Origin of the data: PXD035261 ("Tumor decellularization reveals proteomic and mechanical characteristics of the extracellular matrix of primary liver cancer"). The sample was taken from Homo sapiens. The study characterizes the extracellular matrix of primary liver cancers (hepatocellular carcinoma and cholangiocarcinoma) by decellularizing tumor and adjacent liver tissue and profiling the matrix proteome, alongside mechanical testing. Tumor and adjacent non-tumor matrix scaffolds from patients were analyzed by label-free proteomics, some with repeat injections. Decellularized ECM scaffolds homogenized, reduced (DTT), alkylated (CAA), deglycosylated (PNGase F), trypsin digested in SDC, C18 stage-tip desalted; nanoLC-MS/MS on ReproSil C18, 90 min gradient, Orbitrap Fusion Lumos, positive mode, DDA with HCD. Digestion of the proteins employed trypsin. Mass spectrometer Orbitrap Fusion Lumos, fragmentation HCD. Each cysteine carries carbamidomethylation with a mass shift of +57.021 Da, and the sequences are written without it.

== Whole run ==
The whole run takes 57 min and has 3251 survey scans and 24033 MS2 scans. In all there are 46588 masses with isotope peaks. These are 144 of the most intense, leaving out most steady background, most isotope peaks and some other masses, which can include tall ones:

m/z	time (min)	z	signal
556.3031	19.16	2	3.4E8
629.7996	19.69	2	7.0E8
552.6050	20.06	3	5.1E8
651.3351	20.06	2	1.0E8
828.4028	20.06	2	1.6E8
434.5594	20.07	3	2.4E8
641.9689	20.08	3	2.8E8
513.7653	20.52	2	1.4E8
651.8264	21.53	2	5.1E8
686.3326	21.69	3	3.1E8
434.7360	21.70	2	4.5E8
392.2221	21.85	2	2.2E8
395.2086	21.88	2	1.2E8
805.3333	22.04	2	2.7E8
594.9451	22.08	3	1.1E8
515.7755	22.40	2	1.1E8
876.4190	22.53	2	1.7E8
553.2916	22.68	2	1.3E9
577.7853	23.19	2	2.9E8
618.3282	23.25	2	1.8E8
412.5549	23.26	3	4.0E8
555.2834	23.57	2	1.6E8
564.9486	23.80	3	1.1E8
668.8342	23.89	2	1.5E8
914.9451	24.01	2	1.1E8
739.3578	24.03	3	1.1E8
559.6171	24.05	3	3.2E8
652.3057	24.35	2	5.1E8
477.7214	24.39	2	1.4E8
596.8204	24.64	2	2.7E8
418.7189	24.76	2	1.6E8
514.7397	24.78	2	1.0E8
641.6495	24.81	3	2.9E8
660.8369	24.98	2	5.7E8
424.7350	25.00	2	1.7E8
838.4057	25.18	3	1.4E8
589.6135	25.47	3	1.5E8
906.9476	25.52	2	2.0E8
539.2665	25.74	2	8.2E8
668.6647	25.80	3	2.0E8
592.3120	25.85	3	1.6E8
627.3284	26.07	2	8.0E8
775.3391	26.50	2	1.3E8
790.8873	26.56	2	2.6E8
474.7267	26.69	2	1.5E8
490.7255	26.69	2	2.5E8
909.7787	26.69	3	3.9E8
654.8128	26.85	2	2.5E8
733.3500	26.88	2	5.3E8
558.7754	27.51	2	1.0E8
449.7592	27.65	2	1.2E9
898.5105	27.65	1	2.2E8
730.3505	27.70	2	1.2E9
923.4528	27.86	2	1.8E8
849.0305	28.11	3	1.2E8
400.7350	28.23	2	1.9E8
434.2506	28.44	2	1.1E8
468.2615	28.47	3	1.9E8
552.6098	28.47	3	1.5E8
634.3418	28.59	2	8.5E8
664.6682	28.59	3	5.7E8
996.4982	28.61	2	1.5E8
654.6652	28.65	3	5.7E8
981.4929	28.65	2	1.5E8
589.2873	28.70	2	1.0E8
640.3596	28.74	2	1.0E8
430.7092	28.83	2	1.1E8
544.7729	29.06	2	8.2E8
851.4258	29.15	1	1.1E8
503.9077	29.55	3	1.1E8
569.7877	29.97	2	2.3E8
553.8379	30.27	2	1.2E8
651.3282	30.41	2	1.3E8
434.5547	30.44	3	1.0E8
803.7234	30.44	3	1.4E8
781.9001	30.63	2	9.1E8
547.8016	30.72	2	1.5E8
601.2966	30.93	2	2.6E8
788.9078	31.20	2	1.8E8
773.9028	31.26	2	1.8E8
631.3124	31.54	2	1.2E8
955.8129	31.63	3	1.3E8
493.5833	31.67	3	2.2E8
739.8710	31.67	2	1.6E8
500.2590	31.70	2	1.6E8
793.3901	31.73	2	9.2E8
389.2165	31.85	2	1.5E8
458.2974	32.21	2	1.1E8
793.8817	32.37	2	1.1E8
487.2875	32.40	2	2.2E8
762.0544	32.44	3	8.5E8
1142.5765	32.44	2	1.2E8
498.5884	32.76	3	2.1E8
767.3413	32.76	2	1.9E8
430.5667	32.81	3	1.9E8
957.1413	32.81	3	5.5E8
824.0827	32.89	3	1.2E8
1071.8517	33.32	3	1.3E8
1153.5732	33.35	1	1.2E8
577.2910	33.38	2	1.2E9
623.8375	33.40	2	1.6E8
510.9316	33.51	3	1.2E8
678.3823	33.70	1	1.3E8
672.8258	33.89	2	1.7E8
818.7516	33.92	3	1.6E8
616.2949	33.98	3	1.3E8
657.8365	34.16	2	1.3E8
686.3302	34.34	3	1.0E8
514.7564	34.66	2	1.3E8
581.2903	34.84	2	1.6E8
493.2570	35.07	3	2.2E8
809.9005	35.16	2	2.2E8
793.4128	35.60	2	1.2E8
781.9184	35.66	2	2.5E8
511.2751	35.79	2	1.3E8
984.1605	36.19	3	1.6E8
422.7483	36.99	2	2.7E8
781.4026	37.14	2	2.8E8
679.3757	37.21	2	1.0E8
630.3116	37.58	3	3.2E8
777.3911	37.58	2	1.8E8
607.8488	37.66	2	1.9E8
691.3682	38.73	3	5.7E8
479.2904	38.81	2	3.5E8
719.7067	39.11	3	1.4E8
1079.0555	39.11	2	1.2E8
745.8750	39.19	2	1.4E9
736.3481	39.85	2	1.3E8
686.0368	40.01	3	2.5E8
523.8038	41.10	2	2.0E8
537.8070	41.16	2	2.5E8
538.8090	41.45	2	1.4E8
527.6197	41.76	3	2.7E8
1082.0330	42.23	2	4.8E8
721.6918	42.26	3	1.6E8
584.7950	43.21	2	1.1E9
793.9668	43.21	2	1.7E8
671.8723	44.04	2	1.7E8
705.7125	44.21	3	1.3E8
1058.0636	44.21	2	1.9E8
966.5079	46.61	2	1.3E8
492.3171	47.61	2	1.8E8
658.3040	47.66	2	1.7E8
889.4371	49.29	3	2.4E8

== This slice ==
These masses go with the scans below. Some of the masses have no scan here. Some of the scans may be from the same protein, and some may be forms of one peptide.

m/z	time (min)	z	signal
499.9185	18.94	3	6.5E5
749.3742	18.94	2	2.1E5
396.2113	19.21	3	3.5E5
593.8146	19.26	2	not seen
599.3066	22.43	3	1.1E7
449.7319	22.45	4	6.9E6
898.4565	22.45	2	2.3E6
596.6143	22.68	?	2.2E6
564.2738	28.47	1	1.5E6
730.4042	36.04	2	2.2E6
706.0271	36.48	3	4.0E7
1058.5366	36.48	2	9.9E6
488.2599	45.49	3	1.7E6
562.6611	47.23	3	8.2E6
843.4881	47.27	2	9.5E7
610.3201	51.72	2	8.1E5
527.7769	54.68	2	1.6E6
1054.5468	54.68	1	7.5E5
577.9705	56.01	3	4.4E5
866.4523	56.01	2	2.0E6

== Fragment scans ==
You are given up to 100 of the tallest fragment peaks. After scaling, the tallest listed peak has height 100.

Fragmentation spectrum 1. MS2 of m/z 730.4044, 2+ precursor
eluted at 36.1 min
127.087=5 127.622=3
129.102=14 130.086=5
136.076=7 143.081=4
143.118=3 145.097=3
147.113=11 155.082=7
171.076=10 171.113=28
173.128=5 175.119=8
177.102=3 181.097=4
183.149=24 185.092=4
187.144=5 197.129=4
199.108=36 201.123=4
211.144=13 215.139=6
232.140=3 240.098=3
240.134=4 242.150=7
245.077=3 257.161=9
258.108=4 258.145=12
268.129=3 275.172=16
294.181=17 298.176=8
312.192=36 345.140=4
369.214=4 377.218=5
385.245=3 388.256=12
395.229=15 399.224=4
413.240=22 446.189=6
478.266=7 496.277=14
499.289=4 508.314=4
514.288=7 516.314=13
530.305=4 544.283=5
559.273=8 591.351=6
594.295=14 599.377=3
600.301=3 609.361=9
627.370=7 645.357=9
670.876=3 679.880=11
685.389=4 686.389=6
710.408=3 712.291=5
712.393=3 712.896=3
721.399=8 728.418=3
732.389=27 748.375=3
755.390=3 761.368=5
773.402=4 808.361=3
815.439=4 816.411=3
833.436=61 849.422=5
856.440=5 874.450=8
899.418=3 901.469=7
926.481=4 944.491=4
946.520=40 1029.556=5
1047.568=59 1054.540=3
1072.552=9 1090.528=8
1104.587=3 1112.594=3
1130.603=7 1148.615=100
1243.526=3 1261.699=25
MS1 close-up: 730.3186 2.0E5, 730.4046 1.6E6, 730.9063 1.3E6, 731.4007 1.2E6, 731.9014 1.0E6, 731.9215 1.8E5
Hits:
* TPITTLTSEQIQK, probability 99%
Protein: Collagen alpha-3(VI) chain (COL6A3, P12111)
Ion assignments: 129.10: y1-H2O, 130.09: y1-NH3, 147.11: y1, 171.11: a2, 181.10: b2-H2O, 183.15: int PI-CO, 187.14: int IT-CO, 197.13: int IT-H2O, 199.11: b2, 211.14: int PI, 215.14: int IT, 240.10: int EQ-H2O, 242.15: int QI, 257.16: y2-H2O, 258.11: int EQ, 258.15: y2-NH3, 275.17: y2, 294.18: b3-H2O, 312.19: b3, 345.14: int SEQ, 385.25: a4, 388.26: y3, 395.23: b4-H2O, 413.24: b4, 446.19: int TSEQ, 496.28: b5-H2O, 499.29: y4-NH3, 514.29: b5, 516.31: y4, 599.38: a6, 609.36: b6-H2O, 627.37: b6, 645.36: y5, 670.88: y12-H2O^2, 679.88: y12^2, 710.41: b7-H2O, 721.40: precursor-H2O^2, 728.42: b7, 732.39: y6, 816.41: y7-NH3, 833.44: y7, 926.48: b9-H2O, 944.49: b9, 946.52: y8, 1029.56: y9-H2O, 1047.57: y9, 1054.54: b10-H2O, 1072.55: b10, 1130.60: y10-H2O, 1148.62: y10, 1261.70: y11

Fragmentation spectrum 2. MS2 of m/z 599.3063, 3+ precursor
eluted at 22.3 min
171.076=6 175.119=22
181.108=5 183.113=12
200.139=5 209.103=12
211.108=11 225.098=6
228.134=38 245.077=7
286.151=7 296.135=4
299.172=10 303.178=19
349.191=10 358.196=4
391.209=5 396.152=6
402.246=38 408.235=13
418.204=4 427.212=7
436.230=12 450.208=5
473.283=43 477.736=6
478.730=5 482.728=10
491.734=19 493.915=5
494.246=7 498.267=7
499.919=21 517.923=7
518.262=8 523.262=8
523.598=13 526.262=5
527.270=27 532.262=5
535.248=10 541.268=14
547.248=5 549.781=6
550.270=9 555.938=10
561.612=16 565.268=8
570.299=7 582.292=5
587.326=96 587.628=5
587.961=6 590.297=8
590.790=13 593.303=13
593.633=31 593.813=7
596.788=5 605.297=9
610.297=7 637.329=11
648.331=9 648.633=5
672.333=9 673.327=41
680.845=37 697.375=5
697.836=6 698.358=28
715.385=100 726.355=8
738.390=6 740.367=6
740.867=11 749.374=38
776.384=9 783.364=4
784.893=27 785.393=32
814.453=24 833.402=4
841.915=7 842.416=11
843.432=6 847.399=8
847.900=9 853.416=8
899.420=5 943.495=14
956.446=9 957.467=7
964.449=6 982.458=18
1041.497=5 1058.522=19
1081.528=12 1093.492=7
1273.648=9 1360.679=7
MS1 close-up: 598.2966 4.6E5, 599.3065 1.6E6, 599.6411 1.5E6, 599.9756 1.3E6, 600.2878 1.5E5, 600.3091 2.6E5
Hits:
* LNAHSSKDEVQNAVQR, probability 99%
Protein: Collagen alpha-3(VI) chain (COL6A3, P12111)
Ion assignments: 175.12: y1, 181.11: int AH-CO, 200.14: a2, 209.10: int AH, 211.11: b2-NH3, 225.10: int HS, 228.13: b2, 245.08: int DE, 286.15: y2-NH3, 296.14: int AHS, 299.17: b3, 303.18: y2, 358.20: y6^2, 402.25: y3, 408.24: a4, 418.20: b8-H2O^2, 427.21: b8^2, 436.23: b4, 473.28: y4, 482.73: b9-H2O^2, 491.73: b9^2, 499.92: y13^3, 523.26: b5, 523.60: y14^3, 532.26: b10-H2O^2, 541.27: b10^2, 561.61: y15^3, 570.30: y5-NH3, 587.33: y5, 593.30: precursor-H2O^3, 593.63: precursor-NH3^3, 593.81: y10^2, 596.79: b11-NH3^2, 605.30: b11^2, 610.30: b6, 637.33: y11^2, 672.33: y12-NH3^2, 680.85: y12^2, 697.84: b13^2, 698.36: y6-NH3, 715.39: y6, 738.39: b7, 740.37: y13-H2O^2, 740.87: y13-NH3^2, 749.37: y13^2, 776.38: y14-NH3^2, 784.89: y14^2, 785.39: y14^2+i, 814.45: y7, 833.40: y15-NH3^2, 841.92: y15^2, 842.42: y15^2+i, 853.42: b8, 943.50: y8, 964.45: b9-H2O, 982.46: b9, 1041.50: y9-NH3, 1058.52: y9, 1081.53: b10, 1273.65: y11, 1360.68: y12

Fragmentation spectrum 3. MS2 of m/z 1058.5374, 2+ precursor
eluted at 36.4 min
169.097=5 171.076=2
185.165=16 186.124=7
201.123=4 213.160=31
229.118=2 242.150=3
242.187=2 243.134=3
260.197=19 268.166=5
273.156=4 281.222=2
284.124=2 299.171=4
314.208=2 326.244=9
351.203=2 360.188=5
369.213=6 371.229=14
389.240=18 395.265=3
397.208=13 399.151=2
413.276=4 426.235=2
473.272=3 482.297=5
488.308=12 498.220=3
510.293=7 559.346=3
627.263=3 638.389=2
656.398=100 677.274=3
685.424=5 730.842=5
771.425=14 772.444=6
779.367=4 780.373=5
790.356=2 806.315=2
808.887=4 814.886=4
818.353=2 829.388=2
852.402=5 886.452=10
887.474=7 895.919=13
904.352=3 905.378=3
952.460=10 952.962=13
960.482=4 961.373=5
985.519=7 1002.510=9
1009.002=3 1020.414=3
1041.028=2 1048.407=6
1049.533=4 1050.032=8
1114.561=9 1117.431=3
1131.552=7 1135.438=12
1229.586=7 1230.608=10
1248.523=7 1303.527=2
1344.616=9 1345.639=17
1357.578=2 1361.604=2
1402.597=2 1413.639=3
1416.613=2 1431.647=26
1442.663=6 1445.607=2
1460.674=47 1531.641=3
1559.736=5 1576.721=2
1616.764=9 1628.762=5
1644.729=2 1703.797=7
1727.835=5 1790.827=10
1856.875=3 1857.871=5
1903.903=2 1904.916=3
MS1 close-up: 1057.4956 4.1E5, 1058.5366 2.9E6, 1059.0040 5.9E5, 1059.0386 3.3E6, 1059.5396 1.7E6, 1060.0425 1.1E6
Hits:
* VLISSGKSDDEVDDPAVELK, probability 99%
Protein: Collagen alpha-3(VI) chain (COL6A3, P12111)
Ion assignments: 169.10: int PA, 185.17: a2, 186.12: int GK, 201.12: int IS, 213.16: b2, 229.12: int EV, 242.19: y2-H2O, 243.13: int EL, 260.20: y2, 268.17: int PAV, 273.16: int SGK, 284.12: int DPA, 314.21: int LIS, 326.24: b3, 360.19: int SSGK, 371.23: y3-H2O, 389.24: y3, 395.27: b4-H2O, 397.21: int PAVE, 399.15: int DDPA, 413.28: b4, 482.30: b5-H2O, 488.31: y4, 510.29: int PAVEL, 559.35: y5, 638.39: y6-H2O, 656.40: y6, 685.42: b7, 730.84: b14^2, 771.43: y7, 779.37: b15^2, 780.37: y14^2, 808.89: y15^2, 814.89: b16^2, 852.40: y16^2, 886.45: y8, 895.92: y17^2, 952.46: y18^2, 952.96: y18^2+i, 985.52: y9, 1002.51: b10, 1009.00: y19^2, 1049.53: precursor-H2O^2, 1050.03: precursor-NH3^2, 1114.56: y10, 1131.55: b11, 1229.59: y11, 1344.62: y12, 1345.64: b13, 1413.64: y13-H2O, 1431.65: y13, 1442.66: b14-H2O, 1460.67: b14, 1559.74: y14, 1616.76: y15, 1628.76: b16, 1703.80: y16, 1727.84: b17, 1790.83: y17, 1856.88: b18, 1857.87: b18+i, 1903.90: y18, 1904.92: y18+i

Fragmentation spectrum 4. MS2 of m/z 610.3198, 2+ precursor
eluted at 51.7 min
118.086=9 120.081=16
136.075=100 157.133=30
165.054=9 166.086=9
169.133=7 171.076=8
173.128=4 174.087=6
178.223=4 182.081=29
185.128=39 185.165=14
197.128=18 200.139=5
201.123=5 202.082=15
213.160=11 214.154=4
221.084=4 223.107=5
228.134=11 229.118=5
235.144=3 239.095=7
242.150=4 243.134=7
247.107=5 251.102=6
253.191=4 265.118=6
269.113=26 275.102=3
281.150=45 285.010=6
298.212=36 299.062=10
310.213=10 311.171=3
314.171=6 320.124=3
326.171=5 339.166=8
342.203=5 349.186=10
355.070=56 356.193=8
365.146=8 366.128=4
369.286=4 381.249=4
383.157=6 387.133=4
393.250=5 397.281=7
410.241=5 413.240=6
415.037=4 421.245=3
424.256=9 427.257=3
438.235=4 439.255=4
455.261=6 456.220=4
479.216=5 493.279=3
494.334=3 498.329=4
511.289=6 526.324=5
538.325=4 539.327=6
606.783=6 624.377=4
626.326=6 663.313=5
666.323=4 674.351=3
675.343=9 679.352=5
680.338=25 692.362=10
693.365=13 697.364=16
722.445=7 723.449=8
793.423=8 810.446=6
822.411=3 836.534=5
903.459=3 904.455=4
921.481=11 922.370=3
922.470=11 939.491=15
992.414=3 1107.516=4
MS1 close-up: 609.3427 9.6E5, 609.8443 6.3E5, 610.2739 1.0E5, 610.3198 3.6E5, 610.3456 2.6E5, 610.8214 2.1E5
Hits:
* QINVGNALEYV, probability 99%
Protein: Collagen alpha-3(VI) chain (COL6A3, P12111)
Ion assignments: 118.09: y1, 136.08: imm Y, 214.15: a2, 242.15: b2, 281.15: y2, 314.17: int ALE, 339.17: b3-NH3, 356.19: b3, 438.24: b4-NH3, 455.26: b4, 626.33: b6, 679.35: b7-H2O, 680.34: b7-NH3, 697.36: b7, 793.42: b8-NH3, 810.45: b8, 921.48: b9-H2O, 922.47: b9-NH3, 939.49: b9

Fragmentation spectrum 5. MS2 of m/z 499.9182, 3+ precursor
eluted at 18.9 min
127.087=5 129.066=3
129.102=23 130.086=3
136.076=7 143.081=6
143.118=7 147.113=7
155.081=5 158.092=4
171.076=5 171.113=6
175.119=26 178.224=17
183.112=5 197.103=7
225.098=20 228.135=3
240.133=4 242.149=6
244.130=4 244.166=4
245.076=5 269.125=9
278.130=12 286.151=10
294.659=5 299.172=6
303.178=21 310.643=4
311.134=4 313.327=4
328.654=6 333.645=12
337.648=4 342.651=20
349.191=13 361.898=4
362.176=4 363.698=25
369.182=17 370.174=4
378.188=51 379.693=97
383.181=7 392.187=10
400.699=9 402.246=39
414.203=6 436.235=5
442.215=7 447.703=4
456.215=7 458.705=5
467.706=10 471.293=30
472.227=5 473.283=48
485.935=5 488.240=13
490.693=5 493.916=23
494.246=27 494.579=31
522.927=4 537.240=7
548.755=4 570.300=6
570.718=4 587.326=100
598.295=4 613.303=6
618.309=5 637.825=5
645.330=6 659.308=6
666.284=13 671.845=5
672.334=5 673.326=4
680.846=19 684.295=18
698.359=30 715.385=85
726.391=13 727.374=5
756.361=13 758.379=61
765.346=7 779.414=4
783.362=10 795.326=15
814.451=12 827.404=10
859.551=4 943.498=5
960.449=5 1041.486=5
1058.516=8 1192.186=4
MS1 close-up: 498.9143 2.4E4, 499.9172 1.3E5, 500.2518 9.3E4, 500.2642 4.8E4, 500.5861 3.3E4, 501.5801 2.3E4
Relative to scan 2, the neutral mass is about 298.16 Da lighter. The peaks in common include that scan's y3, y4, y5, y6, y7, y8, y9 and y12^2. Moved by the same mass, divided by the ion's charge: that scan's b5 to 225.10 (b2 here), b8^2 to 278.13 (b5^2 here), b9 to 684.30 (b6 here), b9^2 to 342.65 (b6^2 here), b10 to 783.36 (b7 here).
Hits:
* HSSKDEVQNAVQR, probability 99%
Protein: Collagen alpha-3(VI) chain (COL6A3, P12111)
Ion assignments: 143.12: int AV-CO, 158.09: y1-NH3, 171.11: int AV, 175.12: y1, 197.10: a2, 225.10: b2, 228.14: int VQ, 244.13: int KD, 245.08: int DE, 269.13: b5-H2O^2, 278.13: b5^2, 286.15: y2-NH3, 299.17: int AVQ, 303.18: y2, 333.65: b6-H2O^2, 342.65: b6^2, 383.18: b7-H2O^2, 392.19: b7^2, 402.25: y3, 447.70: b8-NH3^2, 456.22: b8^2, 473.28: y4, 493.92: precursor-H2O^3, 494.25: precursor-NH3^3, 494.58: precursor-NH3^3+i, 537.24: b5-H2O, 548.76: b10^2, 570.30: y5-NH3, 587.33: y5, 598.30: b11^2, 666.28: b6-H2O, 671.85: y12-H2O^2, 672.33: y12-NH3^2, 680.85: y12^2, 684.30: b6, 698.36: y6-NH3, 715.39: y6, 765.35: b7-H2O, 783.36: b7, 814.45: y7, 943.50: y8, 1058.52: y9

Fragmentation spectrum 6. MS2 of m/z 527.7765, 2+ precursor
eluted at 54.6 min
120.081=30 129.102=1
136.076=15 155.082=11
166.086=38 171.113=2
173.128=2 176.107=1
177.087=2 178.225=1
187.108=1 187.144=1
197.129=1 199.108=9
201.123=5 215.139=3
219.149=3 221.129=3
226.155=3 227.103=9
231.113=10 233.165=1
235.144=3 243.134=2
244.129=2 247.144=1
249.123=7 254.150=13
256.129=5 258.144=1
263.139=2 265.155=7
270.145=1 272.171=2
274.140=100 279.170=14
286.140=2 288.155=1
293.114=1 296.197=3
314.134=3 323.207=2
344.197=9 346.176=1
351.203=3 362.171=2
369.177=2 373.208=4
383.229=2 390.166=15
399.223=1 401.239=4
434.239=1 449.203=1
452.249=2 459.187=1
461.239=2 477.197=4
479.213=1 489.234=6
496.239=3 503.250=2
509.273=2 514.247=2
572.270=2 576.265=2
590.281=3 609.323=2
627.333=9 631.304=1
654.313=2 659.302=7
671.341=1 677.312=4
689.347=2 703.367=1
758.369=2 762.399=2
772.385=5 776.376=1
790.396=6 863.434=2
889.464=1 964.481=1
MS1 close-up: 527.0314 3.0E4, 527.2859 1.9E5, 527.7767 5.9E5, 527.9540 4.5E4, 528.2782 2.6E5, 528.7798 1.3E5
Hits:
* ISLSPEYVF, probability 98%
Protein: Collagen alpha-3(VI) chain (COL6A3, P12111)
Ion assignments: 120.08: imm F, 136.08: imm Y, 166.09: y1, 173.13: a2, 201.12: b2, 247.14: y2-H2O, 265.16: y2, 270.15: int SLS-H2O, 288.16: int SLS, 296.20: b3-H2O, 314.13: int SPE, 383.23: b4-H2O, 390.17: int PEY, 401.24: b4, 477.20: int SPEY, 489.23: int PEYV, 609.32: b6-H2O, 627.33: b6, 654.31: y5, 762.40: a7, 772.39: b7-H2O, 790.40: b7, 889.46: b8

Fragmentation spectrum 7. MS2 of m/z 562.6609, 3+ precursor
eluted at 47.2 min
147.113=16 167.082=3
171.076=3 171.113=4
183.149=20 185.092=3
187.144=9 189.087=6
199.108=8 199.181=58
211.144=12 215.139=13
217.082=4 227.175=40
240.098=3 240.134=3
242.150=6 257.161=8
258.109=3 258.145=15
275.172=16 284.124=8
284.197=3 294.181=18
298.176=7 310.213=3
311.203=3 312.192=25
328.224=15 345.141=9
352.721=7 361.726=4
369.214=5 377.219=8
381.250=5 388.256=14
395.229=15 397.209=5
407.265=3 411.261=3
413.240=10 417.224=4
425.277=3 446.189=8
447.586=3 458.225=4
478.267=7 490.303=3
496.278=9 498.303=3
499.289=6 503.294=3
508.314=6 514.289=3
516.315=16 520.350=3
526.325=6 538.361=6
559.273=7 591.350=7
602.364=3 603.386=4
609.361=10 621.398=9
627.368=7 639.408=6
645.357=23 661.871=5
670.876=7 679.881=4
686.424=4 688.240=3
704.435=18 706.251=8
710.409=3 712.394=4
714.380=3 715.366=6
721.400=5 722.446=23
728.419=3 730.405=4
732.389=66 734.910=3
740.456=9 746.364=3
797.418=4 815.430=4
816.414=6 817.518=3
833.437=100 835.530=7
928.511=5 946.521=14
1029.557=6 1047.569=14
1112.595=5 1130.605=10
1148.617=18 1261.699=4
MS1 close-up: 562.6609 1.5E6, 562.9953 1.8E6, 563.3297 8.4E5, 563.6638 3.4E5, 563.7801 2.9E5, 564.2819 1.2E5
Relative to scan 1, this peptide measures about 226.17 Da heavier. Shared peaks include that scan's y5, y6, y7, y8, y9, y10, y11 and y12^2. Moved by the same mass: scan 1's b2 to 425.28 (b4 here), b3 to 538.36 (b5 here), b4 to 639.41 (b6 here), b5 to 740.46 (b7 here).
Hits:
* LLTPITTLTSEQIQK, probability 99%
Protein: Collagen alpha-3(VI) chain (COL6A3, P12111)
Ion assignments: 147.11: y1, 171.08: int TS-H2O, 171.11: int TP-CO, 183.15: int PI-CO, 187.14: int LT-CO, 189.09: int TS, 199.11: int TP, 199.18: a2, 211.14: int PI, 215.14: int LT, 217.08: int SE, 227.18: b2, 240.10: int EQ-H2O, 242.15: int QI, 257.16: y2-H2O, 258.11: int EQ, 258.15: y2-NH3, 275.17: y2, 294.18: int LTP-H2O, 310.21: b3-H2O, 312.19: int LTP, 328.22: b3, 345.14: int SEQ, 388.26: y3, 407.27: b4-H2O, 413.24: int TPIT, 417.22: y7^2, 425.28: b4, 446.19: int TSEQ, 458.23: int SEQI, 498.30: y4-H2O, 499.29: y4-NH3, 516.32: y4, 520.35: b5-H2O, 526.33: int PITTL, 538.36: b5, 621.40: b6-H2O, 627.37: int PITTLT, 639.41: b6, 645.36: y5, 670.88: y12-H2O^2, 679.88: y12^2, 714.38: y6-H2O, 715.37: y6-NH3, 721.40: y13-H2O^2, 722.45: b7-H2O, 730.41: y13^2, 732.39: y6, 740.46: b7, 815.43: y7-H2O, 816.41: y7-NH3, 833.44: y7, 835.53: b8-H2O, 928.51: y8-H2O, 946.52: y8, 1029.56: y9-H2O, 1047.57: y9, 1130.61: y10-H2O, 1148.62: y10, 1261.70: y11

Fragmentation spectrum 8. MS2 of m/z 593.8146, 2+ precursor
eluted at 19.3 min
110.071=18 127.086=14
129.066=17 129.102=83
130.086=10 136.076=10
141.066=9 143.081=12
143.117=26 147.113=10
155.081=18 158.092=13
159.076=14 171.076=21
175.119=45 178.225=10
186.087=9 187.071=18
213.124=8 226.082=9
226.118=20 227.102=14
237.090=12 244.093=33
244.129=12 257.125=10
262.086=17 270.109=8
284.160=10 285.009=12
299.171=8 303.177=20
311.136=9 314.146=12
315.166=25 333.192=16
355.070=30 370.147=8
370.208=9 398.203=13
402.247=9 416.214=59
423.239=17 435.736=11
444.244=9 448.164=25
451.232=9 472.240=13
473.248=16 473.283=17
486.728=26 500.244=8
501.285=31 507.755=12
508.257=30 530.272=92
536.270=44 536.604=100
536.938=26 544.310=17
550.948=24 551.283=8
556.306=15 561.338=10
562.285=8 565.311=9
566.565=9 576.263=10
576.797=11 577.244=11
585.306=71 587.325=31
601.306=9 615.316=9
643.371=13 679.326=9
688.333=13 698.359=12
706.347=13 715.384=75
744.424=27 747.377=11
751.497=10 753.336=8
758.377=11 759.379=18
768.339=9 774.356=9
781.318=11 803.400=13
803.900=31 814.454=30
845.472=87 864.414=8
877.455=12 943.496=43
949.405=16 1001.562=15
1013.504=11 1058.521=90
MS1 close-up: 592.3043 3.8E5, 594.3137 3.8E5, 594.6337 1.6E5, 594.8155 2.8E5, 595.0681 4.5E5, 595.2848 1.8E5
Compared with scan 5, the neutral mass is about 311.12 Da lighter. Shared peaks include scan 5's y2, y3, y4, y5, y6, y7, y8 and y9. Moved by the same mass: that scan's b7 to 472.24 (b4 here).
Hits:
* KDEVQNAVQR, probability 99%
Protein: Collagen alpha-3(VI) chain (COL6A3, P12111)
Ion assignments: 158.09: y1-NH3, 175.12: y1, 226.12: b2-H2O, 227.10: b2-NH3, 244.13: b2, 299.17: int AVQ, 303.18: y2, 314.15: int QNA, 402.25: y3, 444.24: a4, 472.24: b4, 473.28: y4, 587.33: y5, 698.36: y6-NH3, 715.38: y6, 814.45: y7, 943.50: y8, 1058.52: y9

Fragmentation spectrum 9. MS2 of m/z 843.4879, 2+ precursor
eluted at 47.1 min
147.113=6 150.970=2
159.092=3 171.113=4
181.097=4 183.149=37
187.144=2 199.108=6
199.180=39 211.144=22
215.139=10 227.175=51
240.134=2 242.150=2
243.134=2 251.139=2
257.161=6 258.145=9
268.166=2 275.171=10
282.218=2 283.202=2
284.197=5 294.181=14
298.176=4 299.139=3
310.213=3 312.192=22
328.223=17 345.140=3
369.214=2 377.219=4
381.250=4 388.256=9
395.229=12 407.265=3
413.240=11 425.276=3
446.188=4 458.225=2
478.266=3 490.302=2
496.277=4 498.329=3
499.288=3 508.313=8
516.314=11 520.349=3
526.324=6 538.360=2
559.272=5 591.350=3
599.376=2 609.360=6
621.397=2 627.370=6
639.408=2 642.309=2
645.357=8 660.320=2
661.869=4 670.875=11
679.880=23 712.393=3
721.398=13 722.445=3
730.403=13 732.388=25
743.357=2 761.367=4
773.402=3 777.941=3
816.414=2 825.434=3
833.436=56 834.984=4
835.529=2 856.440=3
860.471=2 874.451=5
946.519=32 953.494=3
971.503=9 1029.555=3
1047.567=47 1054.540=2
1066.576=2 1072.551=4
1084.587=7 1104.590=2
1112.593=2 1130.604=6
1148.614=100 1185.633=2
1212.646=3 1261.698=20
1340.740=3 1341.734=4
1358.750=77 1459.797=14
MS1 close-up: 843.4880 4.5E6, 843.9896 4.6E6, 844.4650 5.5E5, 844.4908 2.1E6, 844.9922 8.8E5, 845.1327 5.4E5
Same neutral mass as scan 7, at another charge and at about the same time. The peaks in common include scan 7's y6, y7, y8, y9, y10, y11, y12^2 and y13^2.
Hits:
* LLTPITTLTSEQIQK, probability 99%
Protein: Collagen alpha-3(VI) chain (COL6A3, P12111)
Ion assignments: 147.11: y1, 171.11: int TP-CO, 181.10: int TP-H2O, 183.15: int PI-CO, 187.14: int LT-CO, 199.11: int TP, 199.18: a2, 211.14: int PI, 215.14: int LT, 227.18: b2, 242.15: int QI, 257.16: y2-H2O, 258.15: y2-NH3, 275.17: y2, 294.18: int LTP-H2O, 310.21: b3-H2O, 312.19: int LTP, 328.22: b3, 345.14: int SEQ, 388.26: y3, 407.27: b4-H2O, 413.24: int TPIT, 425.28: b4, 446.19: int TSEQ, 458.23: int SEQI, 499.29: y4-NH3, 516.31: y4, 520.35: b5-H2O, 526.32: int PITTL, 538.36: b5, 621.40: b6-H2O, 627.37: int PITTLT, 639.41: b6, 645.36: y5, 670.88: y12-H2O^2, 679.88: y12^2, 721.40: y13-H2O^2, 722.45: b7-H2O, 730.40: y13^2, 732.39: y6, 777.94: y14-H2O^2, 816.41: y7-NH3, 833.44: y7, 835.53: b8-H2O, 946.52: y8, 1029.56: y9-H2O, 1047.57: y9, 1130.60: y10-H2O, 1148.61: y10, 1261.70: y11, 1340.74: y12-H2O, 1341.73: y12-NH3, 1358.75: y12, 1459.80: y13

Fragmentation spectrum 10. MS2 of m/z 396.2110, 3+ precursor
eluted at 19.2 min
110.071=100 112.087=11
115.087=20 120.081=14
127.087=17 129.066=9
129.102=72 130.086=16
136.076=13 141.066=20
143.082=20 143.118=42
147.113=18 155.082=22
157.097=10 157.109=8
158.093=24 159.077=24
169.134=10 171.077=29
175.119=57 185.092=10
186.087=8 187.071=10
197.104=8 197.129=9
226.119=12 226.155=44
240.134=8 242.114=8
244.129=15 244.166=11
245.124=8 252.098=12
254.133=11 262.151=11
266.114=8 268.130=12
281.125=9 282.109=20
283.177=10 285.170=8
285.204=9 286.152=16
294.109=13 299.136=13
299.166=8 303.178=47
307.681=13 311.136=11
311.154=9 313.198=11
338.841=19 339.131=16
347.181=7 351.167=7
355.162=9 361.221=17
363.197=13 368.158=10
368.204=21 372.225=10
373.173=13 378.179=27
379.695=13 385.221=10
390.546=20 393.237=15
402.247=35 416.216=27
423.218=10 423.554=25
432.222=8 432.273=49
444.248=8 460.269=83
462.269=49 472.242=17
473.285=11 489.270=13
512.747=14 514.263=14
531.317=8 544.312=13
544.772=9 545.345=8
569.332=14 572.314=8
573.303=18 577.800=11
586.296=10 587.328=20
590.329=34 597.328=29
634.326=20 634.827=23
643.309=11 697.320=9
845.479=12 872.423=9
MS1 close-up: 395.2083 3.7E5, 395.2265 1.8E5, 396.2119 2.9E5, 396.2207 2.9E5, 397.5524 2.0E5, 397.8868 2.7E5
Same neutral mass as scan 8, in a different charge state and at about the same time. Recurring here: that scan's b2, b4, y1, y2, y3, y4 and y5.
Hits:
* KDEVQNAVQR, probability 99%
Protein: Collagen alpha-3(VI) chain (COL6A3, P12111)
Ion assignments: 112.09: imm R-NH3, 157.11: y1-H2O, 158.09: y1-NH3, 175.12: y1, 226.12: b2-H2O, 244.13: b2, 285.17: y2-H2O, 286.15: y2-NH3, 303.18: y2, 355.16: b3-H2O, 373.17: b3, 385.22: y3-NH3, 402.25: y3, 444.25: a4, 472.24: b4, 473.29: y4, 587.33: y5, 697.32: b6-NH3

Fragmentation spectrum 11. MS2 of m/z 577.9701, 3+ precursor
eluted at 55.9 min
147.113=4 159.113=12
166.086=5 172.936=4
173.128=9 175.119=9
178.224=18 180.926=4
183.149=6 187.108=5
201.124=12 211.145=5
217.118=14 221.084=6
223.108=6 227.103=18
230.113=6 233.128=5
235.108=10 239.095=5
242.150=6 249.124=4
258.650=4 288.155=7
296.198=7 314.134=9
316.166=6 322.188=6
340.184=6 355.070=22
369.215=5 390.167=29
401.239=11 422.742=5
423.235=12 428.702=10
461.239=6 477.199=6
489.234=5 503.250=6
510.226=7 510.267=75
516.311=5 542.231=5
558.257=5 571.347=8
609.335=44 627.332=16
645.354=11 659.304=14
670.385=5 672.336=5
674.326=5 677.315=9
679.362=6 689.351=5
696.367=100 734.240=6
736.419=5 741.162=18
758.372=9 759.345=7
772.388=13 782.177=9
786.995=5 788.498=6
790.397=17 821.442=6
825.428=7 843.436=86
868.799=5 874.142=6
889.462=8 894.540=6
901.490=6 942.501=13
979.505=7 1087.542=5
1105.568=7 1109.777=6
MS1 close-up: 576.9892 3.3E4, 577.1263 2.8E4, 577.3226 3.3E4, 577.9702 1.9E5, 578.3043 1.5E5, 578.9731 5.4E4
Compared with scan 6, the neutral mass is about 677.35 Da heavier. The peaks in common include scan 6's b2, b4, b6, b7 and b8. Moved by the same mass: scan 6's y1 to 843.44 (y7 here), y2 to 942.50 (y8 here).
Hits:
* ISLSPEYVFSVSTFR, probability 99%
Protein: Collagen alpha-3(VI) chain (COL6A3, P12111)
Ion assignments: 159.11: int SV-CO, 173.13: a2, 175.12: y1, 187.11: int SV, 201.12: b2, 227.10: int PE, 235.11: int FS, 249.12: int TF, 288.16: int SLS, 296.20: b3-H2O, 314.13: int SPE, 322.19: y2, 390.17: int PEY, 401.24: b4, 423.24: y3, 477.20: int SPEY, 489.23: int PEYV, 510.27: y4, 609.34: y5, 627.33: b6, 696.37: y6, 772.39: b7-H2O, 790.40: b7, 825.43: y7-H2O, 843.44: y7, 889.46: b8, 942.50: y8, 1105.57: y9

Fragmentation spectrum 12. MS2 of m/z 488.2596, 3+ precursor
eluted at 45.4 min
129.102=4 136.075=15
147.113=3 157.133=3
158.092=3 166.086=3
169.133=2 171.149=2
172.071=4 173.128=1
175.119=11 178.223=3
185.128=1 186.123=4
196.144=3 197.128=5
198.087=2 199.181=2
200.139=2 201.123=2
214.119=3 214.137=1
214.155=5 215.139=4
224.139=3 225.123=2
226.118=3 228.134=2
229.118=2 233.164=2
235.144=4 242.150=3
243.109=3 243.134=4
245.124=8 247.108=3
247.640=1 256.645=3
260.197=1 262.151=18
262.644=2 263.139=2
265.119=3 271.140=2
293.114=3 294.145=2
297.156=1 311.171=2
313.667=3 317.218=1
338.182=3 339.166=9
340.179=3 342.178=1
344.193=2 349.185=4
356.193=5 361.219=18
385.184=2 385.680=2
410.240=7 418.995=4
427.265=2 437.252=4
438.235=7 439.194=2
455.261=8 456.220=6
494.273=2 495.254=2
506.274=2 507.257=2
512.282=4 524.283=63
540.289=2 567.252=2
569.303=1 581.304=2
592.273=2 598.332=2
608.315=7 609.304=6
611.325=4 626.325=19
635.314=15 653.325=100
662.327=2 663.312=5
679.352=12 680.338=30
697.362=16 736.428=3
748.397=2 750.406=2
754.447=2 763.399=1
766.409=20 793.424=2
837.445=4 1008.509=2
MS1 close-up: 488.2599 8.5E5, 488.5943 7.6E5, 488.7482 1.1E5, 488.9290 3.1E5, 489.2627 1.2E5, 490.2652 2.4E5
Compared with scan 4, the neutral mass is about 243.13 Da heavier. The peaks in common include scan 4's b2, b3, b4, b6 and b7. Shifted by that mass: scan 4's y1 to 361.22 (y3 here), y2 to 524.28 (y4 here).
Hits:
* QINVGNALEYVSR, probability 99%
Protein: Collagen alpha-3(VI) chain (COL6A3, P12111)
Ion assignments: 136.08: imm Y, 157.13: int AL-CO, 158.09: y1-NH3, 172.07: int GN, 175.12: y1, 185.13: int AL, 186.12: int NV-CO, 200.14: int IN-CO, 214.12: int NV, 214.16: a2, 215.14: int LE-CO, 224.14: b2-H2O, 225.12: b2-NH3, 228.13: int IN, 235.14: int YV-CO, 242.15: b2, 243.11: int GNA, 243.13: int LE, 245.12: y2-NH3, 262.15: y2, 262.64: y4^2, 263.14: int YV, 265.12: int EY-CO, 271.14: int NVG, 293.11: int EY, 338.18: b3-H2O, 339.17: b3-NH3, 342.18: int VGNA, 344.19: y3-NH3, 356.19: b3, 361.22: y3, 385.18: int NVGN, 427.27: a4, 437.25: b4-H2O, 438.24: b4-NH3, 455.26: b4, 494.27: b5-H2O, 495.25: b5-NH3, 506.27: y4-H2O, 507.26: y4-NH3, 512.28: b5, 524.28: y4, 598.33: a6, 608.32: b6-H2O, 609.30: b6-NH3, 626.33: b6, 635.31: y5-H2O, 653.33: y5, 679.35: b7-H2O, 680.34: b7-NH3, 697.36: b7, 748.40: y6-H2O, 766.41: y6, 793.42: b8-NH3, 837.45: y7, 1008.51: y9

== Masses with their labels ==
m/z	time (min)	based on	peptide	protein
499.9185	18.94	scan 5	HSSKDEVQNAVQR	COL6A3
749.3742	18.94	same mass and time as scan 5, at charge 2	HSSKDEVQNAVQR	COL6A3
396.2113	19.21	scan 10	KDEVQNAVQR	COL6A3
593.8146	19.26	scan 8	KDEVQNAVQR	COL6A3
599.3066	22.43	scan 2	LNAHSSKDEVQNAVQR	COL6A3
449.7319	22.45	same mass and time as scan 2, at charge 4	LNAHSSKDEVQNAVQR	COL6A3
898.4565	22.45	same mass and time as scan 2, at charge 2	LNAHSSKDEVQNAVQR	COL6A3
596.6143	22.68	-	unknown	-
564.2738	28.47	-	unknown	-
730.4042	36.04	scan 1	TPITTLTSEQIQK	COL6A3
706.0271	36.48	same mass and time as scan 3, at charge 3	VLISSGKSDDEVDDPAVELK	COL6A3
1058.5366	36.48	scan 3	VLISSGKSDDEVDDPAVELK	COL6A3
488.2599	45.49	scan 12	QINVGNALEYVSR	COL6A3
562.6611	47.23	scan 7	LLTPITTLTSEQIQK	COL6A3
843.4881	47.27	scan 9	LLTPITTLTSEQIQK	COL6A3
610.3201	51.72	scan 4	QINVGNALEYV	COL6A3
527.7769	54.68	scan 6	ISLSPEYVF	COL6A3
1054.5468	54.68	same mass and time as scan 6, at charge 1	ISLSPEYVF	COL6A3
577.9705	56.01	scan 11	ISLSPEYVFSVSTFR	COL6A3
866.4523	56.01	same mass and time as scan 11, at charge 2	ISLSPEYVFSVSTFR	COL6A3

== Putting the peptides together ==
- Scans 1, 2, 3, 4, 5, 6, 7, 8, 9, 10, 11 and 12: 10 peptides of Collagen alpha-3(VI) chain (COL6A3, P12111). These scans cover residues 1286-1301, 1309-1321, 1341-1360, 1381-1395 and 1404-1418 of its 3177 residues.